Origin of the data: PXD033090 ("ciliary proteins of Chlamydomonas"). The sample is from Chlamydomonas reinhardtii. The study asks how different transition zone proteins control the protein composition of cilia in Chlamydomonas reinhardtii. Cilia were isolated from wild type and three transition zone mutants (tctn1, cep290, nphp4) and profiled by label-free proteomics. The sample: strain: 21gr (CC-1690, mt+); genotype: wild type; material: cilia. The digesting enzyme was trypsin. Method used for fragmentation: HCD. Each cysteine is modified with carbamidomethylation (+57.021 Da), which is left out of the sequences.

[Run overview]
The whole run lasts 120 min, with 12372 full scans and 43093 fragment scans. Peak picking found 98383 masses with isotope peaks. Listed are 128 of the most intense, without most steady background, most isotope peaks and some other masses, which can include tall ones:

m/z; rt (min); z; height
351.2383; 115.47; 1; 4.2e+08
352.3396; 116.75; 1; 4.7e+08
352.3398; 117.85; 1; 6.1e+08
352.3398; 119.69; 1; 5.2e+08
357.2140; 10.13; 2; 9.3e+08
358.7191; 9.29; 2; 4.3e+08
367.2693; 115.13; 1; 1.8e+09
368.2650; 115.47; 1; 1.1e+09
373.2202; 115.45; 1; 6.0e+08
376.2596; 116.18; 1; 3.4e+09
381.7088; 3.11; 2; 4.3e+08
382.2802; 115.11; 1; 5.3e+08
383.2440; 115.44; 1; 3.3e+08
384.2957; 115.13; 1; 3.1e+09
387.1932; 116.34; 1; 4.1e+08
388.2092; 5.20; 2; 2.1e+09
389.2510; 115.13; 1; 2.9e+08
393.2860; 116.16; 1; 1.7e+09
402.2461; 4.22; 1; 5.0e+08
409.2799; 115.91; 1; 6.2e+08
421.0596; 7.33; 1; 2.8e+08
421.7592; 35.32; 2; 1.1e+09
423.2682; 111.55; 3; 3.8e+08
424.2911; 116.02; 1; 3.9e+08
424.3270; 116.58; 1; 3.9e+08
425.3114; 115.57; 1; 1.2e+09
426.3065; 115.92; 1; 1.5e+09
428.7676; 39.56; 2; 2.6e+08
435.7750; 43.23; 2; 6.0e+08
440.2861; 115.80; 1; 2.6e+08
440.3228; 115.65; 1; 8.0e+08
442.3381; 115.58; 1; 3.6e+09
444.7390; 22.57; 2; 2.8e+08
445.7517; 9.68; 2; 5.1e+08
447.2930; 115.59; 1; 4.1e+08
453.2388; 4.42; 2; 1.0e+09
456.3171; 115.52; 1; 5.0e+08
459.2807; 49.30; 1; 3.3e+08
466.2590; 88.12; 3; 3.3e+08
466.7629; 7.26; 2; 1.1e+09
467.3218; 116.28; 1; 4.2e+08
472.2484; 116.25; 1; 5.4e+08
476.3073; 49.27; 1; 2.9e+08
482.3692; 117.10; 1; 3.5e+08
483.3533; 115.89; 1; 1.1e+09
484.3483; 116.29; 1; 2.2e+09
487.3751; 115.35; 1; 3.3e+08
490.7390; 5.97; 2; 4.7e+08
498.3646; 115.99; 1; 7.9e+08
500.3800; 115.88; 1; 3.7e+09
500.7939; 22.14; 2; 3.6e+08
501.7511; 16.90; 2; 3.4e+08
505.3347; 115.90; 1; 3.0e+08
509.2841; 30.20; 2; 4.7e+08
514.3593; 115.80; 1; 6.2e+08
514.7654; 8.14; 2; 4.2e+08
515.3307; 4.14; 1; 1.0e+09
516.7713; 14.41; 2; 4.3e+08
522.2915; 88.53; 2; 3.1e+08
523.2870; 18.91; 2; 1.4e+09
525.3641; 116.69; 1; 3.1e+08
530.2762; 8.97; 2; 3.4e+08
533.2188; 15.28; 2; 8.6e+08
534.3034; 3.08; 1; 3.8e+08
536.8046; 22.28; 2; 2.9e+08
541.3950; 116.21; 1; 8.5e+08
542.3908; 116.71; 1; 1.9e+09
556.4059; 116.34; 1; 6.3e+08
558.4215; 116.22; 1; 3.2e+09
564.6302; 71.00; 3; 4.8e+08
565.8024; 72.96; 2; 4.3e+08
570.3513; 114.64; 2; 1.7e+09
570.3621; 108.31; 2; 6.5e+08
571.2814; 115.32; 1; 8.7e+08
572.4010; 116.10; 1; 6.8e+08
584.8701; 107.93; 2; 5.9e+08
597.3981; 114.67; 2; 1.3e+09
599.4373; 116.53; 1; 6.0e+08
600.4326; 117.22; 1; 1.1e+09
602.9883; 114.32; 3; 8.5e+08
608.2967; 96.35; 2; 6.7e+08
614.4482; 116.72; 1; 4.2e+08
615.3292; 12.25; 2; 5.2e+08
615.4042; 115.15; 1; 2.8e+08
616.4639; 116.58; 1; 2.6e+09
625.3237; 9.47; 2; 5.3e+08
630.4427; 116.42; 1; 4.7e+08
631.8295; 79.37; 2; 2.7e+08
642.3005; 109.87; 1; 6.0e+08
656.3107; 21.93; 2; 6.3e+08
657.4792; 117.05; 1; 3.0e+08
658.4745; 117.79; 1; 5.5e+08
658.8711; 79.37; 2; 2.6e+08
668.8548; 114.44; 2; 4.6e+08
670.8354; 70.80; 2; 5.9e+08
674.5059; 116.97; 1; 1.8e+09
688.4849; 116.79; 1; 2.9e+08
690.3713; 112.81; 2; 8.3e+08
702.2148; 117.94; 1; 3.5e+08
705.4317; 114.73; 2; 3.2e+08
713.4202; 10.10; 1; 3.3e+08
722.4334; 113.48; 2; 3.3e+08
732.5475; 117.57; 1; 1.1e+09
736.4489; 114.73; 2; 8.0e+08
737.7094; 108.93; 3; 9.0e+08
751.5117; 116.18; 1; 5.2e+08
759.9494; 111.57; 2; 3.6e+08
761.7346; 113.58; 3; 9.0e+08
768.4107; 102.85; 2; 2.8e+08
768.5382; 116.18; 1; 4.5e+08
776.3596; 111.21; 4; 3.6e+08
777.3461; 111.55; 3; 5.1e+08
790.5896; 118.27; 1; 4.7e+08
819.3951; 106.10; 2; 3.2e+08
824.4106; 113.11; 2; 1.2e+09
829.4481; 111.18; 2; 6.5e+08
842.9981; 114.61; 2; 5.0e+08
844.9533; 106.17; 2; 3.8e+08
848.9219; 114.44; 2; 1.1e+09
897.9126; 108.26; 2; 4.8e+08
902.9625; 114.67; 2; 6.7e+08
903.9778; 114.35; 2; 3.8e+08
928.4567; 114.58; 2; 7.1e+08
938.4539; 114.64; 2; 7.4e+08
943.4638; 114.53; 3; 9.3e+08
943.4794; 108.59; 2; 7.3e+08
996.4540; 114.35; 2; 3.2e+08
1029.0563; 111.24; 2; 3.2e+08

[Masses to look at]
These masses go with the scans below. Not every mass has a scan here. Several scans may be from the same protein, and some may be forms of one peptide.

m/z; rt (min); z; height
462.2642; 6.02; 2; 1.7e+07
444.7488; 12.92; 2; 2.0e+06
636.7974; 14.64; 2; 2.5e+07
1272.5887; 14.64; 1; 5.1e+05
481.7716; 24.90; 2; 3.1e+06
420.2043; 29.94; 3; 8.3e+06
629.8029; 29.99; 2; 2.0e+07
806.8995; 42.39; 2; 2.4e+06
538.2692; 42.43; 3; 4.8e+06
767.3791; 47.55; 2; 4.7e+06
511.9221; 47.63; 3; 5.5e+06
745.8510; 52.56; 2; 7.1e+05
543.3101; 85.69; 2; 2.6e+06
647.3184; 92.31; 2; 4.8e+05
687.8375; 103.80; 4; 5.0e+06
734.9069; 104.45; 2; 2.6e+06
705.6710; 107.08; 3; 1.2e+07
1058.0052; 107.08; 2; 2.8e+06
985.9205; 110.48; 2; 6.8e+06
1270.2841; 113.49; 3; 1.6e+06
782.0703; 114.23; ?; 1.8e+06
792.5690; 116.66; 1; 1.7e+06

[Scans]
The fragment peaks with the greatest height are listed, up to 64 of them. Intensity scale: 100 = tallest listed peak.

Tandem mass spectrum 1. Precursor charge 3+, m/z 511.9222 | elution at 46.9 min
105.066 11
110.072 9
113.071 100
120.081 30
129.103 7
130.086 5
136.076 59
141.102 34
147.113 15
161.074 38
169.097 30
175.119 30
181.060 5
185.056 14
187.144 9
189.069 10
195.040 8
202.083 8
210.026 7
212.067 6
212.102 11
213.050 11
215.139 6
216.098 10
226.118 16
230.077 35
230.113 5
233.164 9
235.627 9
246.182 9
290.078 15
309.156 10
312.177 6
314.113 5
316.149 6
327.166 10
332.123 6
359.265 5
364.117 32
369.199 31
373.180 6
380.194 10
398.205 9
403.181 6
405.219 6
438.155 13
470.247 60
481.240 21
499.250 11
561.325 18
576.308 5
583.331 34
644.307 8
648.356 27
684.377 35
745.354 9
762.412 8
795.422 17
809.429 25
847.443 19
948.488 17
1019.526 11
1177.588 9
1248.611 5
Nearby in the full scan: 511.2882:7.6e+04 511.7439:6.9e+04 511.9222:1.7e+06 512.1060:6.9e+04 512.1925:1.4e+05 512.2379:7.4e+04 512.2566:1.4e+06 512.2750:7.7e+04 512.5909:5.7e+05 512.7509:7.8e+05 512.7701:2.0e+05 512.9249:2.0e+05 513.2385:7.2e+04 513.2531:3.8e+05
ID: GMPAGTATYTLTGHR (secure)
Source protein: Flagellar radial spoke protein 1 (RSP1, Q27YU0)
Assignments:
470.247,y4
136.076,imm Y
161.074,a2
684.377,y6
583.331,y5
369.199,y3
175.119,y1
847.443,y7
948.488,y8
226.118,internal PAG
212.102,internal AGT-H2O
1019.526,y9
499.250,internal PAGTAT
189.069,b2
327.166,internal PAGT
1177.588,y11
110.072,imm H
235.627,y4 2+
398.205,internal PAGTA
312.177,y2
230.113,internal AGT
Probably mixed in: DNFSSDLVK, 2+, precursor 512.75. Ions: y1 147.113, b2 230.077, y2 246.182, y3 359.265, y5 561.325, y6 648.356, y7 795.422

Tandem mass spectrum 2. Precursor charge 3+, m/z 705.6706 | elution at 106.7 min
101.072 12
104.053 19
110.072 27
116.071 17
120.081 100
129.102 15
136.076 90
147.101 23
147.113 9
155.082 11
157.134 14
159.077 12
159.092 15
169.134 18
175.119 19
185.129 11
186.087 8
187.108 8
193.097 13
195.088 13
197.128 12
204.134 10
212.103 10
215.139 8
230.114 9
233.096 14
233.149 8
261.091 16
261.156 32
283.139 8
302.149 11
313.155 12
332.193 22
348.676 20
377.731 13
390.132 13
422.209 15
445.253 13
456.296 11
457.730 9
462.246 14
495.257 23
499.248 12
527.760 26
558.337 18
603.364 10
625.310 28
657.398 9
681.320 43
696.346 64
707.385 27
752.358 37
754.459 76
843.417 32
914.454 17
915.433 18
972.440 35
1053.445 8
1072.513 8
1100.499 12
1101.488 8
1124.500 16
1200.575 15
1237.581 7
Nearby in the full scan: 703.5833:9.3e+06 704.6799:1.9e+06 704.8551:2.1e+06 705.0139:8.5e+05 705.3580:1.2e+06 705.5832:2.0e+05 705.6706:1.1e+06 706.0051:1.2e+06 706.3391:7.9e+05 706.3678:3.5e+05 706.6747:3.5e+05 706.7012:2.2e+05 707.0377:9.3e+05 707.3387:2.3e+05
ID: HGPGLYAFATGAGYAGEYAGGK (secure)
Source protein: Flagellar radial spoke protein 1 (RSP1, Q27YU0)
Assignments:
120.081,imm F
136.076,imm Y
696.346,b7
681.320,y7
752.358,y8
972.440,y10
261.156,y3
843.417,b8
625.310,b6
110.072,imm H
527.760,b11-H2O 2+
495.257,y5
332.193,y4
348.676,b7 2+
914.454,b9
422.209,b8 2+
1200.575,b13
129.102,y1-H2O
462.246,b5
195.088,b2
1100.499,y12
159.077,internal TG
499.248,b10-H2O 2+
313.155,b6 2+
155.082,internal GP
204.134,y2
212.103,internal GPG
457.730,b9 2+
230.114,internal ATG
147.113,y1
186.087,internal GAG
187.108,y2-NH3
1072.513,b11

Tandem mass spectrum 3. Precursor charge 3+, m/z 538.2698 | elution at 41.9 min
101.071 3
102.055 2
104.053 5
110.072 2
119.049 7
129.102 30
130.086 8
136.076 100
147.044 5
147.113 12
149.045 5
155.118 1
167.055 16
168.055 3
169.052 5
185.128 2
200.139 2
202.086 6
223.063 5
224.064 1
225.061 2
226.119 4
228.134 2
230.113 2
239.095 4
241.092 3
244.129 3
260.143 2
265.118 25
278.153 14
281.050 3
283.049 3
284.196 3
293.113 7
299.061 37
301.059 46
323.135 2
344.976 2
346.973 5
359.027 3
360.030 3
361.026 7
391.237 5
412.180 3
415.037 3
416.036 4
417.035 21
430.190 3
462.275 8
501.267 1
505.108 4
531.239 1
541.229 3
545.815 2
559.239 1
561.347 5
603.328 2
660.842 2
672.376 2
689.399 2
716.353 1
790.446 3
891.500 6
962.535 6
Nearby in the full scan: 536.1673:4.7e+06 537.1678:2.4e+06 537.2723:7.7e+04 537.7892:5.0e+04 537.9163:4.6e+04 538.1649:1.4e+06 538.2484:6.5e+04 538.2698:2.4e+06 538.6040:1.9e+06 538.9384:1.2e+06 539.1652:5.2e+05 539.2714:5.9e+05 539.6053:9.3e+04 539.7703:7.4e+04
ID: YEDDKATTQVALMK (secure)
Source protein: Flagellar radial spoke protein 1 (RSP1, Q27YU0)
Assignments:
136.076,imm Y
129.102,y1-H2O
265.118,a2
278.153,y2
147.113,y1
462.275,y4
130.086,y1-NH3
293.113,b2
962.535,y9
891.500,y8
561.347,y5
104.053,imm M
391.237,y3
790.446,y7
430.190,internal DDKA
101.071,imm Q
412.180,b7 2+
244.129,internal DK
284.196,internal VAL
545.815,y10 2+
185.128,internal AL
689.399,y6
672.376,y6-NH3
230.113,internal TQ
102.055,imm E
603.328,y11 2+
660.842,y12 2+
260.143,y2-H2O
200.139,internal KA
228.134,internal QV
716.353,y13-H2O 2+

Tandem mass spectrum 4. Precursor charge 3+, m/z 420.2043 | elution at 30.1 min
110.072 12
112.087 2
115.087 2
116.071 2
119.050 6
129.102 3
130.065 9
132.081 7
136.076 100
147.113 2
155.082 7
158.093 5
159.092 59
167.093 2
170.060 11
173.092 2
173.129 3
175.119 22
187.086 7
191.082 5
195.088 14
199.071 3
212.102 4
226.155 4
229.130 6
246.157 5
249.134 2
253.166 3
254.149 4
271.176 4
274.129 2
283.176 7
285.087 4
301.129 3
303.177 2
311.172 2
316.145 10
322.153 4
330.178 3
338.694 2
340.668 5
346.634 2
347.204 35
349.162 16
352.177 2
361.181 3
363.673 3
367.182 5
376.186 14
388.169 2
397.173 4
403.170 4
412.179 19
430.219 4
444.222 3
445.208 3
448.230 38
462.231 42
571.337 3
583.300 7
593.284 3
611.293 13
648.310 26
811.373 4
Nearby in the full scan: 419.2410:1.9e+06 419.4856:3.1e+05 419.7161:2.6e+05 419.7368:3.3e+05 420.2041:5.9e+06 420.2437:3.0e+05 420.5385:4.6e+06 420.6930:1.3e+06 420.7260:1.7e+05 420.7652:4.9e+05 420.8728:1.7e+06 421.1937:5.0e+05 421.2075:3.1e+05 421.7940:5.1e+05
ID: HGPGVYWDTAR (secure)
Source protein: Flagellar radial spoke protein 1 (RSP1, Q27YU0)
Assignments:
136.076,imm Y
159.092,imm W
462.231,y4
448.230,b5
347.204,y3
648.310,y5
175.119,y1
349.162,b4
195.088,b2
611.293,b6
110.072,imm H
316.145,y5-NH3 2+
583.300,a6
155.082,internal GP
229.130,y2-NH3
158.093,y1-NH3
246.157,y2
811.373,y6
212.102,internal GPG
430.219,b5-H2O
254.149,internal PGV
444.222,y4-H2O
330.178,y3-NH3
593.284,b6-H2O
445.208,y4-NH3
173.092,internal TA
274.129,b3-H2O
311.172,internal GPGV
112.087,imm R-NH3
167.093,a2

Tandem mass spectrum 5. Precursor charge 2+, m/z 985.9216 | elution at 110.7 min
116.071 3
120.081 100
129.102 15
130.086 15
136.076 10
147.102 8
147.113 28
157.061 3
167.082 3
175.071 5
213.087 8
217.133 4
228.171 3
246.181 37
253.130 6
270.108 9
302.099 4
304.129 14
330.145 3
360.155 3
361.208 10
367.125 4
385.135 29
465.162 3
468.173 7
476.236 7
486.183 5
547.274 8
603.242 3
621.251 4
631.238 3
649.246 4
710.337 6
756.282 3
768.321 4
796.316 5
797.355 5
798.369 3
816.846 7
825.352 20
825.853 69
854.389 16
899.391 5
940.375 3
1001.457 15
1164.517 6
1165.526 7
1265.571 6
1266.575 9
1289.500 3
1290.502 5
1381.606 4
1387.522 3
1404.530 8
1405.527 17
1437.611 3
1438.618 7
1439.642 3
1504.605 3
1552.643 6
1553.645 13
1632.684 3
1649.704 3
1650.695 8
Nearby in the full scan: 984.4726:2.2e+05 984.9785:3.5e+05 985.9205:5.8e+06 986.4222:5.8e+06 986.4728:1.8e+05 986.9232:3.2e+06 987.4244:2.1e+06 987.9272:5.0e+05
ID: SSFPN(+0.98)GDTYFGSYADDVK (probable)
Source protein: Flagellar radial spoke protein 1 (RSP1, Q27YU0)
Assignments:
120.081,imm F
246.181,y2
385.135,internal PN(+0.98)GD
147.113,y1
825.352,y15 2+
854.389,y8
130.086,y1-NH3
1001.457,y9
129.102,y1-H2O
304.129,b3-H2O
361.208,y3
136.076,imm Y
270.108,internal PN(+0.98)G
213.087,internal PN(+0.98)
547.274,y5
476.236,y4
1165.526,y10 iso1
816.846,y15-NH3 2+
1552.643,y14
710.337,y6
1265.571,y11
1164.517,y10
175.071,b2
486.183,internal PN(+0.98)GDT
302.099,internal ADD
649.246,internal PN(+0.98)GDTY
1437.611,y13
228.171,y2-H2O
1649.704,y15
360.155,internal FPN(+0.98)
1632.684,y15-NH3
157.061,b2-H2O
465.162,internal YADD

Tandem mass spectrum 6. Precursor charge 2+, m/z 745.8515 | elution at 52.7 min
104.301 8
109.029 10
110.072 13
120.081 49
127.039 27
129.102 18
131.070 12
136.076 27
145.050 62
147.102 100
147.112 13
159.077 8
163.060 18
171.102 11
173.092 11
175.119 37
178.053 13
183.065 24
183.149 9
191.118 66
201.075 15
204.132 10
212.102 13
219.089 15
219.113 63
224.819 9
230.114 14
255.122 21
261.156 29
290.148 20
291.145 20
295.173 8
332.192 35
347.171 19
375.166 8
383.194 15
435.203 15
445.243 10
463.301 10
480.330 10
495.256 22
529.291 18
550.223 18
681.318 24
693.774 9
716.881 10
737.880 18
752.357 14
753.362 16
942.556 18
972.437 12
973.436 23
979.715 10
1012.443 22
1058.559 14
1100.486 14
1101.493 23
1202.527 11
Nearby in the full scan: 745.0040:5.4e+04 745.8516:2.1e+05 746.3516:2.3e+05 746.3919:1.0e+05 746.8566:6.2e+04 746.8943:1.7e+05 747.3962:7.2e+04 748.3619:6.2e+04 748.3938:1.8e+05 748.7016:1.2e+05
Against scan 2, this peptide measures about 624.30 Da lighter. Shared peaks include scan 2's y2, y3, y4, y5, y7, y8, y10 and y12. Shifted by that mass: that scan's b8 to 219.113 (b2 here), b9 to 290.148 (b3 here).
ID: AFATGAGYAGEYAGGK (secure)
Source protein: Flagellar radial spoke protein 1 (RSP1, Q27YU0)
Assignments:
191.118,a2
219.113,b2
120.081,imm F
332.192,y4
261.156,y3
136.076,imm Y
681.318,y7
495.256,y5
290.148,b3
129.102,y1-H2O
752.357,y8
230.114,internal ATG
1100.486,y12
212.102,internal ATG-H2O
147.112,y1
972.437,y10
204.132,y2

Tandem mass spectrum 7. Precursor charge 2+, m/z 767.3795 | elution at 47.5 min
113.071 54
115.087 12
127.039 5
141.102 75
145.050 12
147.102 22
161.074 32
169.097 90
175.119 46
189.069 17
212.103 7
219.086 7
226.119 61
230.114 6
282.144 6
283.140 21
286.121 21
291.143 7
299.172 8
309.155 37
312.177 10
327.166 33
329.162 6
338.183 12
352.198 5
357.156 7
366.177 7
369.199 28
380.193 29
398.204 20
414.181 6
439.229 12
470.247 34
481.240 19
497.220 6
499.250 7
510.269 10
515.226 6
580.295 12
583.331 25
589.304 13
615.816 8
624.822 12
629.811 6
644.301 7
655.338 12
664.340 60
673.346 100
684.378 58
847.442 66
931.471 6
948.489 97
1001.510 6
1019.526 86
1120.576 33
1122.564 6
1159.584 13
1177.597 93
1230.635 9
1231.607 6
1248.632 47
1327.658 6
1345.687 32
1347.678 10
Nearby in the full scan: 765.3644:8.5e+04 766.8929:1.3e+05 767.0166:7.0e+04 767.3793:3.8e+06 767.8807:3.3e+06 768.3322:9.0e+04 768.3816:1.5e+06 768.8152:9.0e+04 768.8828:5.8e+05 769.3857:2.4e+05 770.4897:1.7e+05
Same neutral mass as scan 1, in a different charge state. Shared peaks include scan 1's y3, y4, y5, y6, y7, y8, y9 and y11.
ID: GMPAGTATYTLTGHR (secure)
Source protein: Flagellar radial spoke protein 1 (RSP1, Q27YU0)
Assignments:
673.346,y13 2+
948.489,y8
1177.597,y11
169.097,internal PA
1019.526,y9
141.102,internal PA-CO
847.442,y7
226.119,internal PAG
664.340,y13-H2O 2+
684.378,y6
1248.632,y12
175.119,y1
470.247,y4
327.166,internal PAGT
1120.576,y10
161.074,a2
1345.687,y13
369.199,y3
583.331,y5
286.121,b3
398.204,internal PAGTA
189.069,b2
1159.584,y11-H2O
589.304,y11 2+
580.295,y11-H2O 2+
624.822,y12 2+
312.177,y2
510.269,y9 2+
615.816,y12-H2O 2+
357.156,b4
499.250,internal PAGTAT
212.103,internal AGT-H2O
329.162,a4
497.220,b6-H2O
515.226,b6
1001.510,y9-H2O
1231.607,y12-NH3
931.471,y8-NH3
414.181,b5
230.114,internal AGT

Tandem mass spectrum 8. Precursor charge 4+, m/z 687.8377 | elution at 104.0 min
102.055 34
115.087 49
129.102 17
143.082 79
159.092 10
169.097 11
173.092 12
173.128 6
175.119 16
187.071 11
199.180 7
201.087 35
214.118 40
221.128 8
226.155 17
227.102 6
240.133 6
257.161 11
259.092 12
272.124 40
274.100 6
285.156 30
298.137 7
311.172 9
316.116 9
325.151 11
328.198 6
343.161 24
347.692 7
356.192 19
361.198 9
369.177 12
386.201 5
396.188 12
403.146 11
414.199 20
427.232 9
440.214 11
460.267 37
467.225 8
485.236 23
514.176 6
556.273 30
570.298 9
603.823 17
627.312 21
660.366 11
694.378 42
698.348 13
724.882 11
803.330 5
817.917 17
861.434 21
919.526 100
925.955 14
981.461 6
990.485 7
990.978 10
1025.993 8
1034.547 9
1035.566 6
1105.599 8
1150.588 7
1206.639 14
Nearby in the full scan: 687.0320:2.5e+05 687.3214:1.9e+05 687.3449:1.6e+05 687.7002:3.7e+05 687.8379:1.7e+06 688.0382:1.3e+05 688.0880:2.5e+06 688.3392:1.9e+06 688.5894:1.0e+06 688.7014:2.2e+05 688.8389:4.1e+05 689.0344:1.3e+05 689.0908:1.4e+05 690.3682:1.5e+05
ID: AAEAAAAAAAEESGEEITADPKPHVWR (secure)
Source protein: Flagellar radial spoke protein 1 (RSP1, Q27YU0)
Assignments:
919.526,y7
143.082,b2
115.087,a2
694.378,y5
272.124,b3
214.118,internal AAA
460.267,y3
201.087,internal AE
102.055,imm E
285.156,internal AAAA
556.273,b7
343.161,b4
485.236,b6
627.312,b8
861.434,y15 2+
414.199,b5
226.155,internal PK
603.823,y10 2+
817.917,y14 2+
175.119,y1
1206.639,y10
925.955,y16 2+
698.348,b9
259.092,internal EE
396.188,b5-H2O
173.092,internal TA
660.366,y11 2+
187.071,internal GE
325.151,b4-H2O
724.882,y12 2+
403.146,internal EESG
159.092,imm W
990.978,y17 2+ iso1
361.198,y2
316.116,internal GEE
1034.547,y8
1105.599,y9
467.225,b6-H2O
1025.993,y18 2+
990.485,y17 2+
347.692,y5 2+
386.201,a5

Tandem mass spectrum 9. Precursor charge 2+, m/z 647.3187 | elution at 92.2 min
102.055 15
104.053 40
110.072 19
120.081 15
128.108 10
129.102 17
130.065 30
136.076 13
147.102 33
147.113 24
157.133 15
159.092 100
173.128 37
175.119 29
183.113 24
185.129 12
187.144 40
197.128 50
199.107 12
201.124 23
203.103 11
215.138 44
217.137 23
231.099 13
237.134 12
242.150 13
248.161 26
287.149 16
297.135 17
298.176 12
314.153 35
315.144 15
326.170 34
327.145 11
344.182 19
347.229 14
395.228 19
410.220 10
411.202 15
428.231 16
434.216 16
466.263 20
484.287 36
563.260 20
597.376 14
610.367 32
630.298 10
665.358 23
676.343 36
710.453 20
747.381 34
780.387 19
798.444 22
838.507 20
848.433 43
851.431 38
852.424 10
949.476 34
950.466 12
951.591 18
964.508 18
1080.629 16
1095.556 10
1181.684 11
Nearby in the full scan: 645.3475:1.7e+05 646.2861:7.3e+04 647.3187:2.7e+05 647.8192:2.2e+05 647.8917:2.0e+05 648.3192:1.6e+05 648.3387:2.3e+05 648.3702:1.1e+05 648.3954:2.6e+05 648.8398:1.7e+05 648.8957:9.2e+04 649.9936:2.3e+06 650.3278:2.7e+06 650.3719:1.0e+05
ID: ASWTTALEVCR (secure)
Source protein: C-type lectin domain-containing protein (CHLRE_06g255200v5, A0A2K3DMC4)
Assignments:
159.092,imm W
848.433,y7
676.343,y5
747.381,y6
949.476,y8
175.119,y1
563.260,y4
434.216,y3
102.055,imm E
327.145,b3-H2O

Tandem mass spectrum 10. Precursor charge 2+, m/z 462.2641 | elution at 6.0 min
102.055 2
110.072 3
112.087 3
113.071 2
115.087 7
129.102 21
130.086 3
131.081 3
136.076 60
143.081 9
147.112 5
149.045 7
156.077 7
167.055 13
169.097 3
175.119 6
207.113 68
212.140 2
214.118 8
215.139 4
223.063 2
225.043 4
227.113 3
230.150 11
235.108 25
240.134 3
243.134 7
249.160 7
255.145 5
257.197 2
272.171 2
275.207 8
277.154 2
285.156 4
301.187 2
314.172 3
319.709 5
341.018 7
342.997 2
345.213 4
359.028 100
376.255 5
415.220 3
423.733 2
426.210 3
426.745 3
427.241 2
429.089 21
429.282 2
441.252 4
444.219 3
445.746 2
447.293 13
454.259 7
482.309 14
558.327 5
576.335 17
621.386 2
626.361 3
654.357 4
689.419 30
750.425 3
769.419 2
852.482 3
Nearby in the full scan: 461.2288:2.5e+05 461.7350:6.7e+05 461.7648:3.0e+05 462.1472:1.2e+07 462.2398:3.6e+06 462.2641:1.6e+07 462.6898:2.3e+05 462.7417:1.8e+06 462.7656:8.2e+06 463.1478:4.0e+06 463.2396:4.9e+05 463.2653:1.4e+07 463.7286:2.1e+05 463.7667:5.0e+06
ID: AYLEATKK (secure)
Source protein: Flagellar radial spoke protein 1 (RSP1, Q27YU0)
Assignments:
207.113,a2
136.076,imm Y
689.419,y6
235.108,b2
129.102,y1-H2O
576.335,y5
447.293,y4
230.150,internal TK
275.207,y2
249.160,internal YL-CO
243.134,internal LE
376.255,y3
558.327,y5-H2O
147.112,y1
215.139,internal LE-CO
345.213,y6 2+
415.220,internal LEAT
426.745,y7 2+
130.086,y1-NH3
314.172,internal LEA
852.482,y7
277.154,internal YL
301.187,internal ATK
212.140,internal TK-H2O
102.055,imm E
429.282,y4-H2O
257.197,y2-H2O

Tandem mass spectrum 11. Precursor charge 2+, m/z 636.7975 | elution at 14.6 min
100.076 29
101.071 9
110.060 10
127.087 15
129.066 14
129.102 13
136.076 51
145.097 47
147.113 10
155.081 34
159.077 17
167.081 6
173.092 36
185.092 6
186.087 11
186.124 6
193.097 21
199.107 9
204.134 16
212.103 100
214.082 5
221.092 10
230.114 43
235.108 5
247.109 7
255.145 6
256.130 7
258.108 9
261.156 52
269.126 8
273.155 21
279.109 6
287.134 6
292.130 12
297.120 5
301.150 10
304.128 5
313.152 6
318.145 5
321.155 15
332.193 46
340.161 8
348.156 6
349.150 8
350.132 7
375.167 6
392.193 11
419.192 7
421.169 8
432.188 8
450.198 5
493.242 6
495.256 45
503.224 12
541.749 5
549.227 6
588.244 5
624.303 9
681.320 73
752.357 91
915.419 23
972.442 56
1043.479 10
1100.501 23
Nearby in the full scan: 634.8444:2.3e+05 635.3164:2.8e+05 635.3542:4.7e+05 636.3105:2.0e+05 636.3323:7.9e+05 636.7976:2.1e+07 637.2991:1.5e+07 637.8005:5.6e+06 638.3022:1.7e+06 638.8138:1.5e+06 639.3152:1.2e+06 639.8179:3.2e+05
Compared with scan 6, this peptide measures about 218.11 Da lighter. Shared peaks include that scan's y2, y3, y4, y5, y7, y8, y10 and y12.
ID: ATGAGYAGEYAGGK (secure)
Source protein: Flagellar radial spoke protein 1 (RSP1, Q27YU0)
Assignments:
212.103,b3-H2O
752.357,y8
681.320,y7
972.442,y10
261.156,y3
136.076,imm Y
145.097,a2
332.193,y4
495.256,y5
230.114,b3
173.092,b2
155.081,b2-H2O
915.419,y9
1100.501,y12
193.097,internal GY-CO
273.155,a4
159.077,internal TG
204.134,y2
129.066,internal GA
129.102,y1-H2O
503.224,b6-H2O
292.130,internal AGY
186.087,internal GAG
221.092,internal GY
301.150,b4
147.113,y1
1043.479,y11
101.071,internal GA-CO
258.108,internal AGE
624.303,y6
340.161,b5-H2O
349.150,internal GAGY
421.169,internal YAGE
350.132,internal GEY
287.134,internal TGAG
186.124,y2-H2O
541.749,y12-H2O 2+
235.108,internal YA

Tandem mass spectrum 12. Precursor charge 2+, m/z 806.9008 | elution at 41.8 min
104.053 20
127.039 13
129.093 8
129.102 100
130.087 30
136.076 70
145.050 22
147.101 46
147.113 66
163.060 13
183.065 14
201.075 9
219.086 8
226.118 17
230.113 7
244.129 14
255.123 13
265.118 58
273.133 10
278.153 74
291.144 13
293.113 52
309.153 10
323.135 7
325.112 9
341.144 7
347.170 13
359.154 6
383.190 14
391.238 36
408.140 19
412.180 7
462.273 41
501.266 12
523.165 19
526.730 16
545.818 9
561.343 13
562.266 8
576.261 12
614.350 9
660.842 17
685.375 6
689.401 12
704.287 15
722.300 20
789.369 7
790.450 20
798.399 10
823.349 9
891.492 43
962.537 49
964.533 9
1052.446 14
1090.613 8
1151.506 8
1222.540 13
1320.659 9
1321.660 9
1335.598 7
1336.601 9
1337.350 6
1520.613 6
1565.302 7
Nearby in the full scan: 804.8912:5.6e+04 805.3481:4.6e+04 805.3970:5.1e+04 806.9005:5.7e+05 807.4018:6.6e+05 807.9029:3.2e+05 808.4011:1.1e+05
The same neutral mass as scan 3, in a different charge state and at about the same time. Recurring here: scan 3's y4, y5, y6, y7, y8, y9, y10 2+ and y12 2+.
ID: YEDDKATTQVALMK (secure)
Source protein: Flagellar radial spoke protein 1 (RSP1, Q27YU0)
Assignments:
129.102,y1-H2O
278.153,y2
136.076,imm Y
147.113,y1
265.118,a2
293.113,b2
962.537,y9
891.492,y8
462.273,y4
391.238,y3
130.087,y1-NH3
722.300,b6
790.450,y7
104.053,imm M
408.140,b3
523.165,b4
660.842,y12 2+
526.730,b9 2+
704.287,b6-H2O
244.129,internal DK
1052.446,b9
561.343,y5
1222.540,b11
576.261,b10 2+
689.401,y6
823.349,b7
545.818,y10 2+
1321.660,y12 iso1
1320.659,y12
1151.506,b10
1090.613,y10
412.180,b7 2+
230.113,internal TQ
359.154,internal DDK

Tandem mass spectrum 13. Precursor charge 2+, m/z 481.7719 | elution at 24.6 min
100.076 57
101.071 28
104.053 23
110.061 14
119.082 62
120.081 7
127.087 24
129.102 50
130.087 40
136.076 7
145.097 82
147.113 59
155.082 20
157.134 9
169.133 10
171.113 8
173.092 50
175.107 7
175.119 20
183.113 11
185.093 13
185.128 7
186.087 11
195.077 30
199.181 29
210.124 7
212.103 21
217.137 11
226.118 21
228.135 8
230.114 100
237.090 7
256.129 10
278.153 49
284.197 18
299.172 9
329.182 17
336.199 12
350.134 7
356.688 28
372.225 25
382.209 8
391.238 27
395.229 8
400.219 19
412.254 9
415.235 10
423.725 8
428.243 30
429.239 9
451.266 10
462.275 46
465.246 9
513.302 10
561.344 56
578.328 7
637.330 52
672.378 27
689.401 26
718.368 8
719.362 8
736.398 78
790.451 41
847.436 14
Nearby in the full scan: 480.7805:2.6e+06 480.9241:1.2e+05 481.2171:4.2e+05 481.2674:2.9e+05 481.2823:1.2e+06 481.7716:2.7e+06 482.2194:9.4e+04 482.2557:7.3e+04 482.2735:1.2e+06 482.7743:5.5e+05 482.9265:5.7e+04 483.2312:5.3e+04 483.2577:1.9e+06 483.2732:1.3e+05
Compared with scan 12, the neutral mass is about 650.26 Da lighter. The peaks in common include scan 12's y1, y2, y3, y4, y5, y6 and y7. Shifted by that mass: scan 12's b7 to 173.092 (b2 here).
ID: ATTQVALMK (secure)
Source protein: Flagellar radial spoke protein 1 (RSP1, Q27YU0)
Assignments:
145.097,a2
147.113,y1
561.344,y5
173.092,b2
129.102,y1-H2O
278.153,y2
462.275,y4
790.451,y7
130.087,y1-NH3
101.071,imm Q
391.238,y3
672.378,y6-NH3
689.401,y6
104.053,imm M
155.082,b2-H2O
400.219,internal TQVA
284.197,internal VAL
329.182,internal TQV
415.235,internal VALM
256.129,b3-H2O
299.172,internal QVA
412.254,internal QVAL

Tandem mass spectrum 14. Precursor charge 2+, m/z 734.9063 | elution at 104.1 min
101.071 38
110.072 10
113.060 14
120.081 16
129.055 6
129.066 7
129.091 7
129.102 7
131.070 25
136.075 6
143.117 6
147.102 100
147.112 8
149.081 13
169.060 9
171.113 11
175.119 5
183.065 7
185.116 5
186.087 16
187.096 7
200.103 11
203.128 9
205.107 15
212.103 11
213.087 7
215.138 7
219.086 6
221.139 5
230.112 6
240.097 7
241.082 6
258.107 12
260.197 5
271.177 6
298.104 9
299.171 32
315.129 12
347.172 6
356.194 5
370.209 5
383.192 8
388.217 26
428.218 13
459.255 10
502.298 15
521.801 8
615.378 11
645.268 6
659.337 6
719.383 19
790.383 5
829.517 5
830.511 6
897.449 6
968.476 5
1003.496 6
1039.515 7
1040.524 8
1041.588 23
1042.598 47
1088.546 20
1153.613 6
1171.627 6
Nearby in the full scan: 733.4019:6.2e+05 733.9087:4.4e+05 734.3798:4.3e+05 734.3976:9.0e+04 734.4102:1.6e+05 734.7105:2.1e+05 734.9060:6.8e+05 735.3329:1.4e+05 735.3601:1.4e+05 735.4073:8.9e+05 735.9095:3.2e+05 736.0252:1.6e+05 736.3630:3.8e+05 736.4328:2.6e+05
ID: IGQEPDTIINQLK (secure)
Source protein: Flagellar radial spoke protein 1 (RSP1, Q27YU0)
Assignments:
101.071,imm Q
299.171,b3
1041.588,y9
502.298,y4
428.218,b4
615.378,y5
171.113,b2
147.112,y1
129.102,y1-H2O
143.117,a2
1153.613,y10-NH3
271.177,a3
829.517,y7
260.197,y2

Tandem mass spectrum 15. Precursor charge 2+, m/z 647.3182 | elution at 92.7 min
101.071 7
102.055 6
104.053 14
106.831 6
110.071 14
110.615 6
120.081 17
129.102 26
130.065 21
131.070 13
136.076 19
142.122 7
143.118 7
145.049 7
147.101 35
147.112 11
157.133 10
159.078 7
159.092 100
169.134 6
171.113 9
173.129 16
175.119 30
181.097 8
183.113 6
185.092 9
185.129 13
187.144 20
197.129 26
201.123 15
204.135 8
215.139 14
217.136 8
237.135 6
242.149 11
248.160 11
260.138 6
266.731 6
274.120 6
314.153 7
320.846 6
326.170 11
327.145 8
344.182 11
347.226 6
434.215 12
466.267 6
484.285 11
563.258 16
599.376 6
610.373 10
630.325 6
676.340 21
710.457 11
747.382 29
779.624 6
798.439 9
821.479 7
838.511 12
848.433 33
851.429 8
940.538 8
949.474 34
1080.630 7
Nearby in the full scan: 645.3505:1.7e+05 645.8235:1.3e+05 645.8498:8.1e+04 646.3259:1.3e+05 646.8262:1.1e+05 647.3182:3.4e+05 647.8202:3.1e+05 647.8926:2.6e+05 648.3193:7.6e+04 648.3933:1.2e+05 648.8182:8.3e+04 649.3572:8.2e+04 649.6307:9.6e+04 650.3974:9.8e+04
Same precursor as scan 9. Shared peaks include scan 9's y1, y3, y4, y5, y6, y7 and y8.
ID: ASWTTALEVCR (secure)
Source protein: C-type lectin domain-containing protein (CHLRE_06g255200v5, A0A2K3DMC4)
Assignments:
159.092,imm W
949.474,y8
848.433,y7
175.119,y1
747.382,y6
676.340,y5
563.258,y4
434.215,y3
327.145,b3-H2O
159.078,b2
102.055,imm E

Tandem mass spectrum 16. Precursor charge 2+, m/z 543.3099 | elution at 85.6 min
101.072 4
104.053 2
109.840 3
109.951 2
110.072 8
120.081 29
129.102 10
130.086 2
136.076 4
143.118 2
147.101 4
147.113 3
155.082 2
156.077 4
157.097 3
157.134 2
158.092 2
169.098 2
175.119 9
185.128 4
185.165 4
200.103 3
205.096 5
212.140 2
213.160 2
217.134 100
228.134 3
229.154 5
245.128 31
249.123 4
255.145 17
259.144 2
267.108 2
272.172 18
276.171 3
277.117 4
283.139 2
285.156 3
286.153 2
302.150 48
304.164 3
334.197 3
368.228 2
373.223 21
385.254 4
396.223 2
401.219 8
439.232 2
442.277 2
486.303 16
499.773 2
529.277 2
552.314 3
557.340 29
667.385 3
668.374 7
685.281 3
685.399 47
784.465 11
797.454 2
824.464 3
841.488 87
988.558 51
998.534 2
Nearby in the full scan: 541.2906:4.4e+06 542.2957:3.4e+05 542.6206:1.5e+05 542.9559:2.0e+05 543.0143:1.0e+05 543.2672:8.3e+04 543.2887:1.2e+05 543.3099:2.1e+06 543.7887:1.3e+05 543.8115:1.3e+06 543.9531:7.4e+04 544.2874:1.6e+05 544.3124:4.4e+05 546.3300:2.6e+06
ID: PFGLGLQTPR (uncertain); else PFLGGLQTPR (outside chance)
Two adjacent residues could be the other way round.
Assignments under the best match:
217.134,a2
841.488,y8
988.558,y9
302.150,b3
245.128,b2
120.081,imm F
373.223,y3
272.172,y2
255.145,y2-NH3
784.465,y7
175.119,y1
205.096,internal FG
101.072,imm Q
824.464,y8-NH3
228.134,internal GLG
158.092,y1-NH3

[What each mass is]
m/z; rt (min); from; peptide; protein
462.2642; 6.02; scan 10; AYLEATKK; RSP1
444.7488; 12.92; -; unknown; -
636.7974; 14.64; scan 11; ATGAGYAGEYAGGK; RSP1
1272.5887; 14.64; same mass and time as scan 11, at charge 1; ATGAGYAGEYAGGK; RSP1
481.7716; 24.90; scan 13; ATTQVALMK; RSP1
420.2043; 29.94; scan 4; HGPGVYWDTAR; RSP1
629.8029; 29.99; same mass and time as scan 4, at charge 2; HGPGVYWDTAR; RSP1
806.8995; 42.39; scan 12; YEDDKATTQVALMK; RSP1
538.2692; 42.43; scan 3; YEDDKATTQVALMK; RSP1
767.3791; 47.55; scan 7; GMPAGTATYTLTGHR; RSP1
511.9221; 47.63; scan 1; GMPAGTATYTLTGHR; RSP1
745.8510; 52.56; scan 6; AFATGAGYAGEYAGGK; RSP1
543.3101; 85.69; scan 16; PFGLGLQTPR (only a guess); -
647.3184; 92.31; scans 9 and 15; ASWTTALEVCR; C-type lectin domain-containing protein (A0A2K3DMC4)
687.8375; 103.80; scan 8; AAEAAAAAAAEESGEEITADPKPHVWR; RSP1
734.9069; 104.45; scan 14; IGQEPDTIINQLK; RSP1
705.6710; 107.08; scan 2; HGPGLYAFATGAGYAGEYAGGK; RSP1
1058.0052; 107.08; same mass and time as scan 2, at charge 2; HGPGLYAFATGAGYAGEYAGGK; RSP1
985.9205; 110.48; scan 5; SSFPN(+0.98)GDTYFGSYADDVK; RSP1
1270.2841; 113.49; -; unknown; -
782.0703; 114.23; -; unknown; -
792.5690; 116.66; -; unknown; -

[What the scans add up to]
- Scans 1, 2, 3, 4, 5, 6, 7, 8, 10, 11, 12, 13 and 14: 11 peptides of Flagellar radial spoke protein 1 (RSP1, Q27YU0). These scans cover residues 439-452, 477-497, 500-526, 569-608, 656-666 and 698-712 of its 814 residues.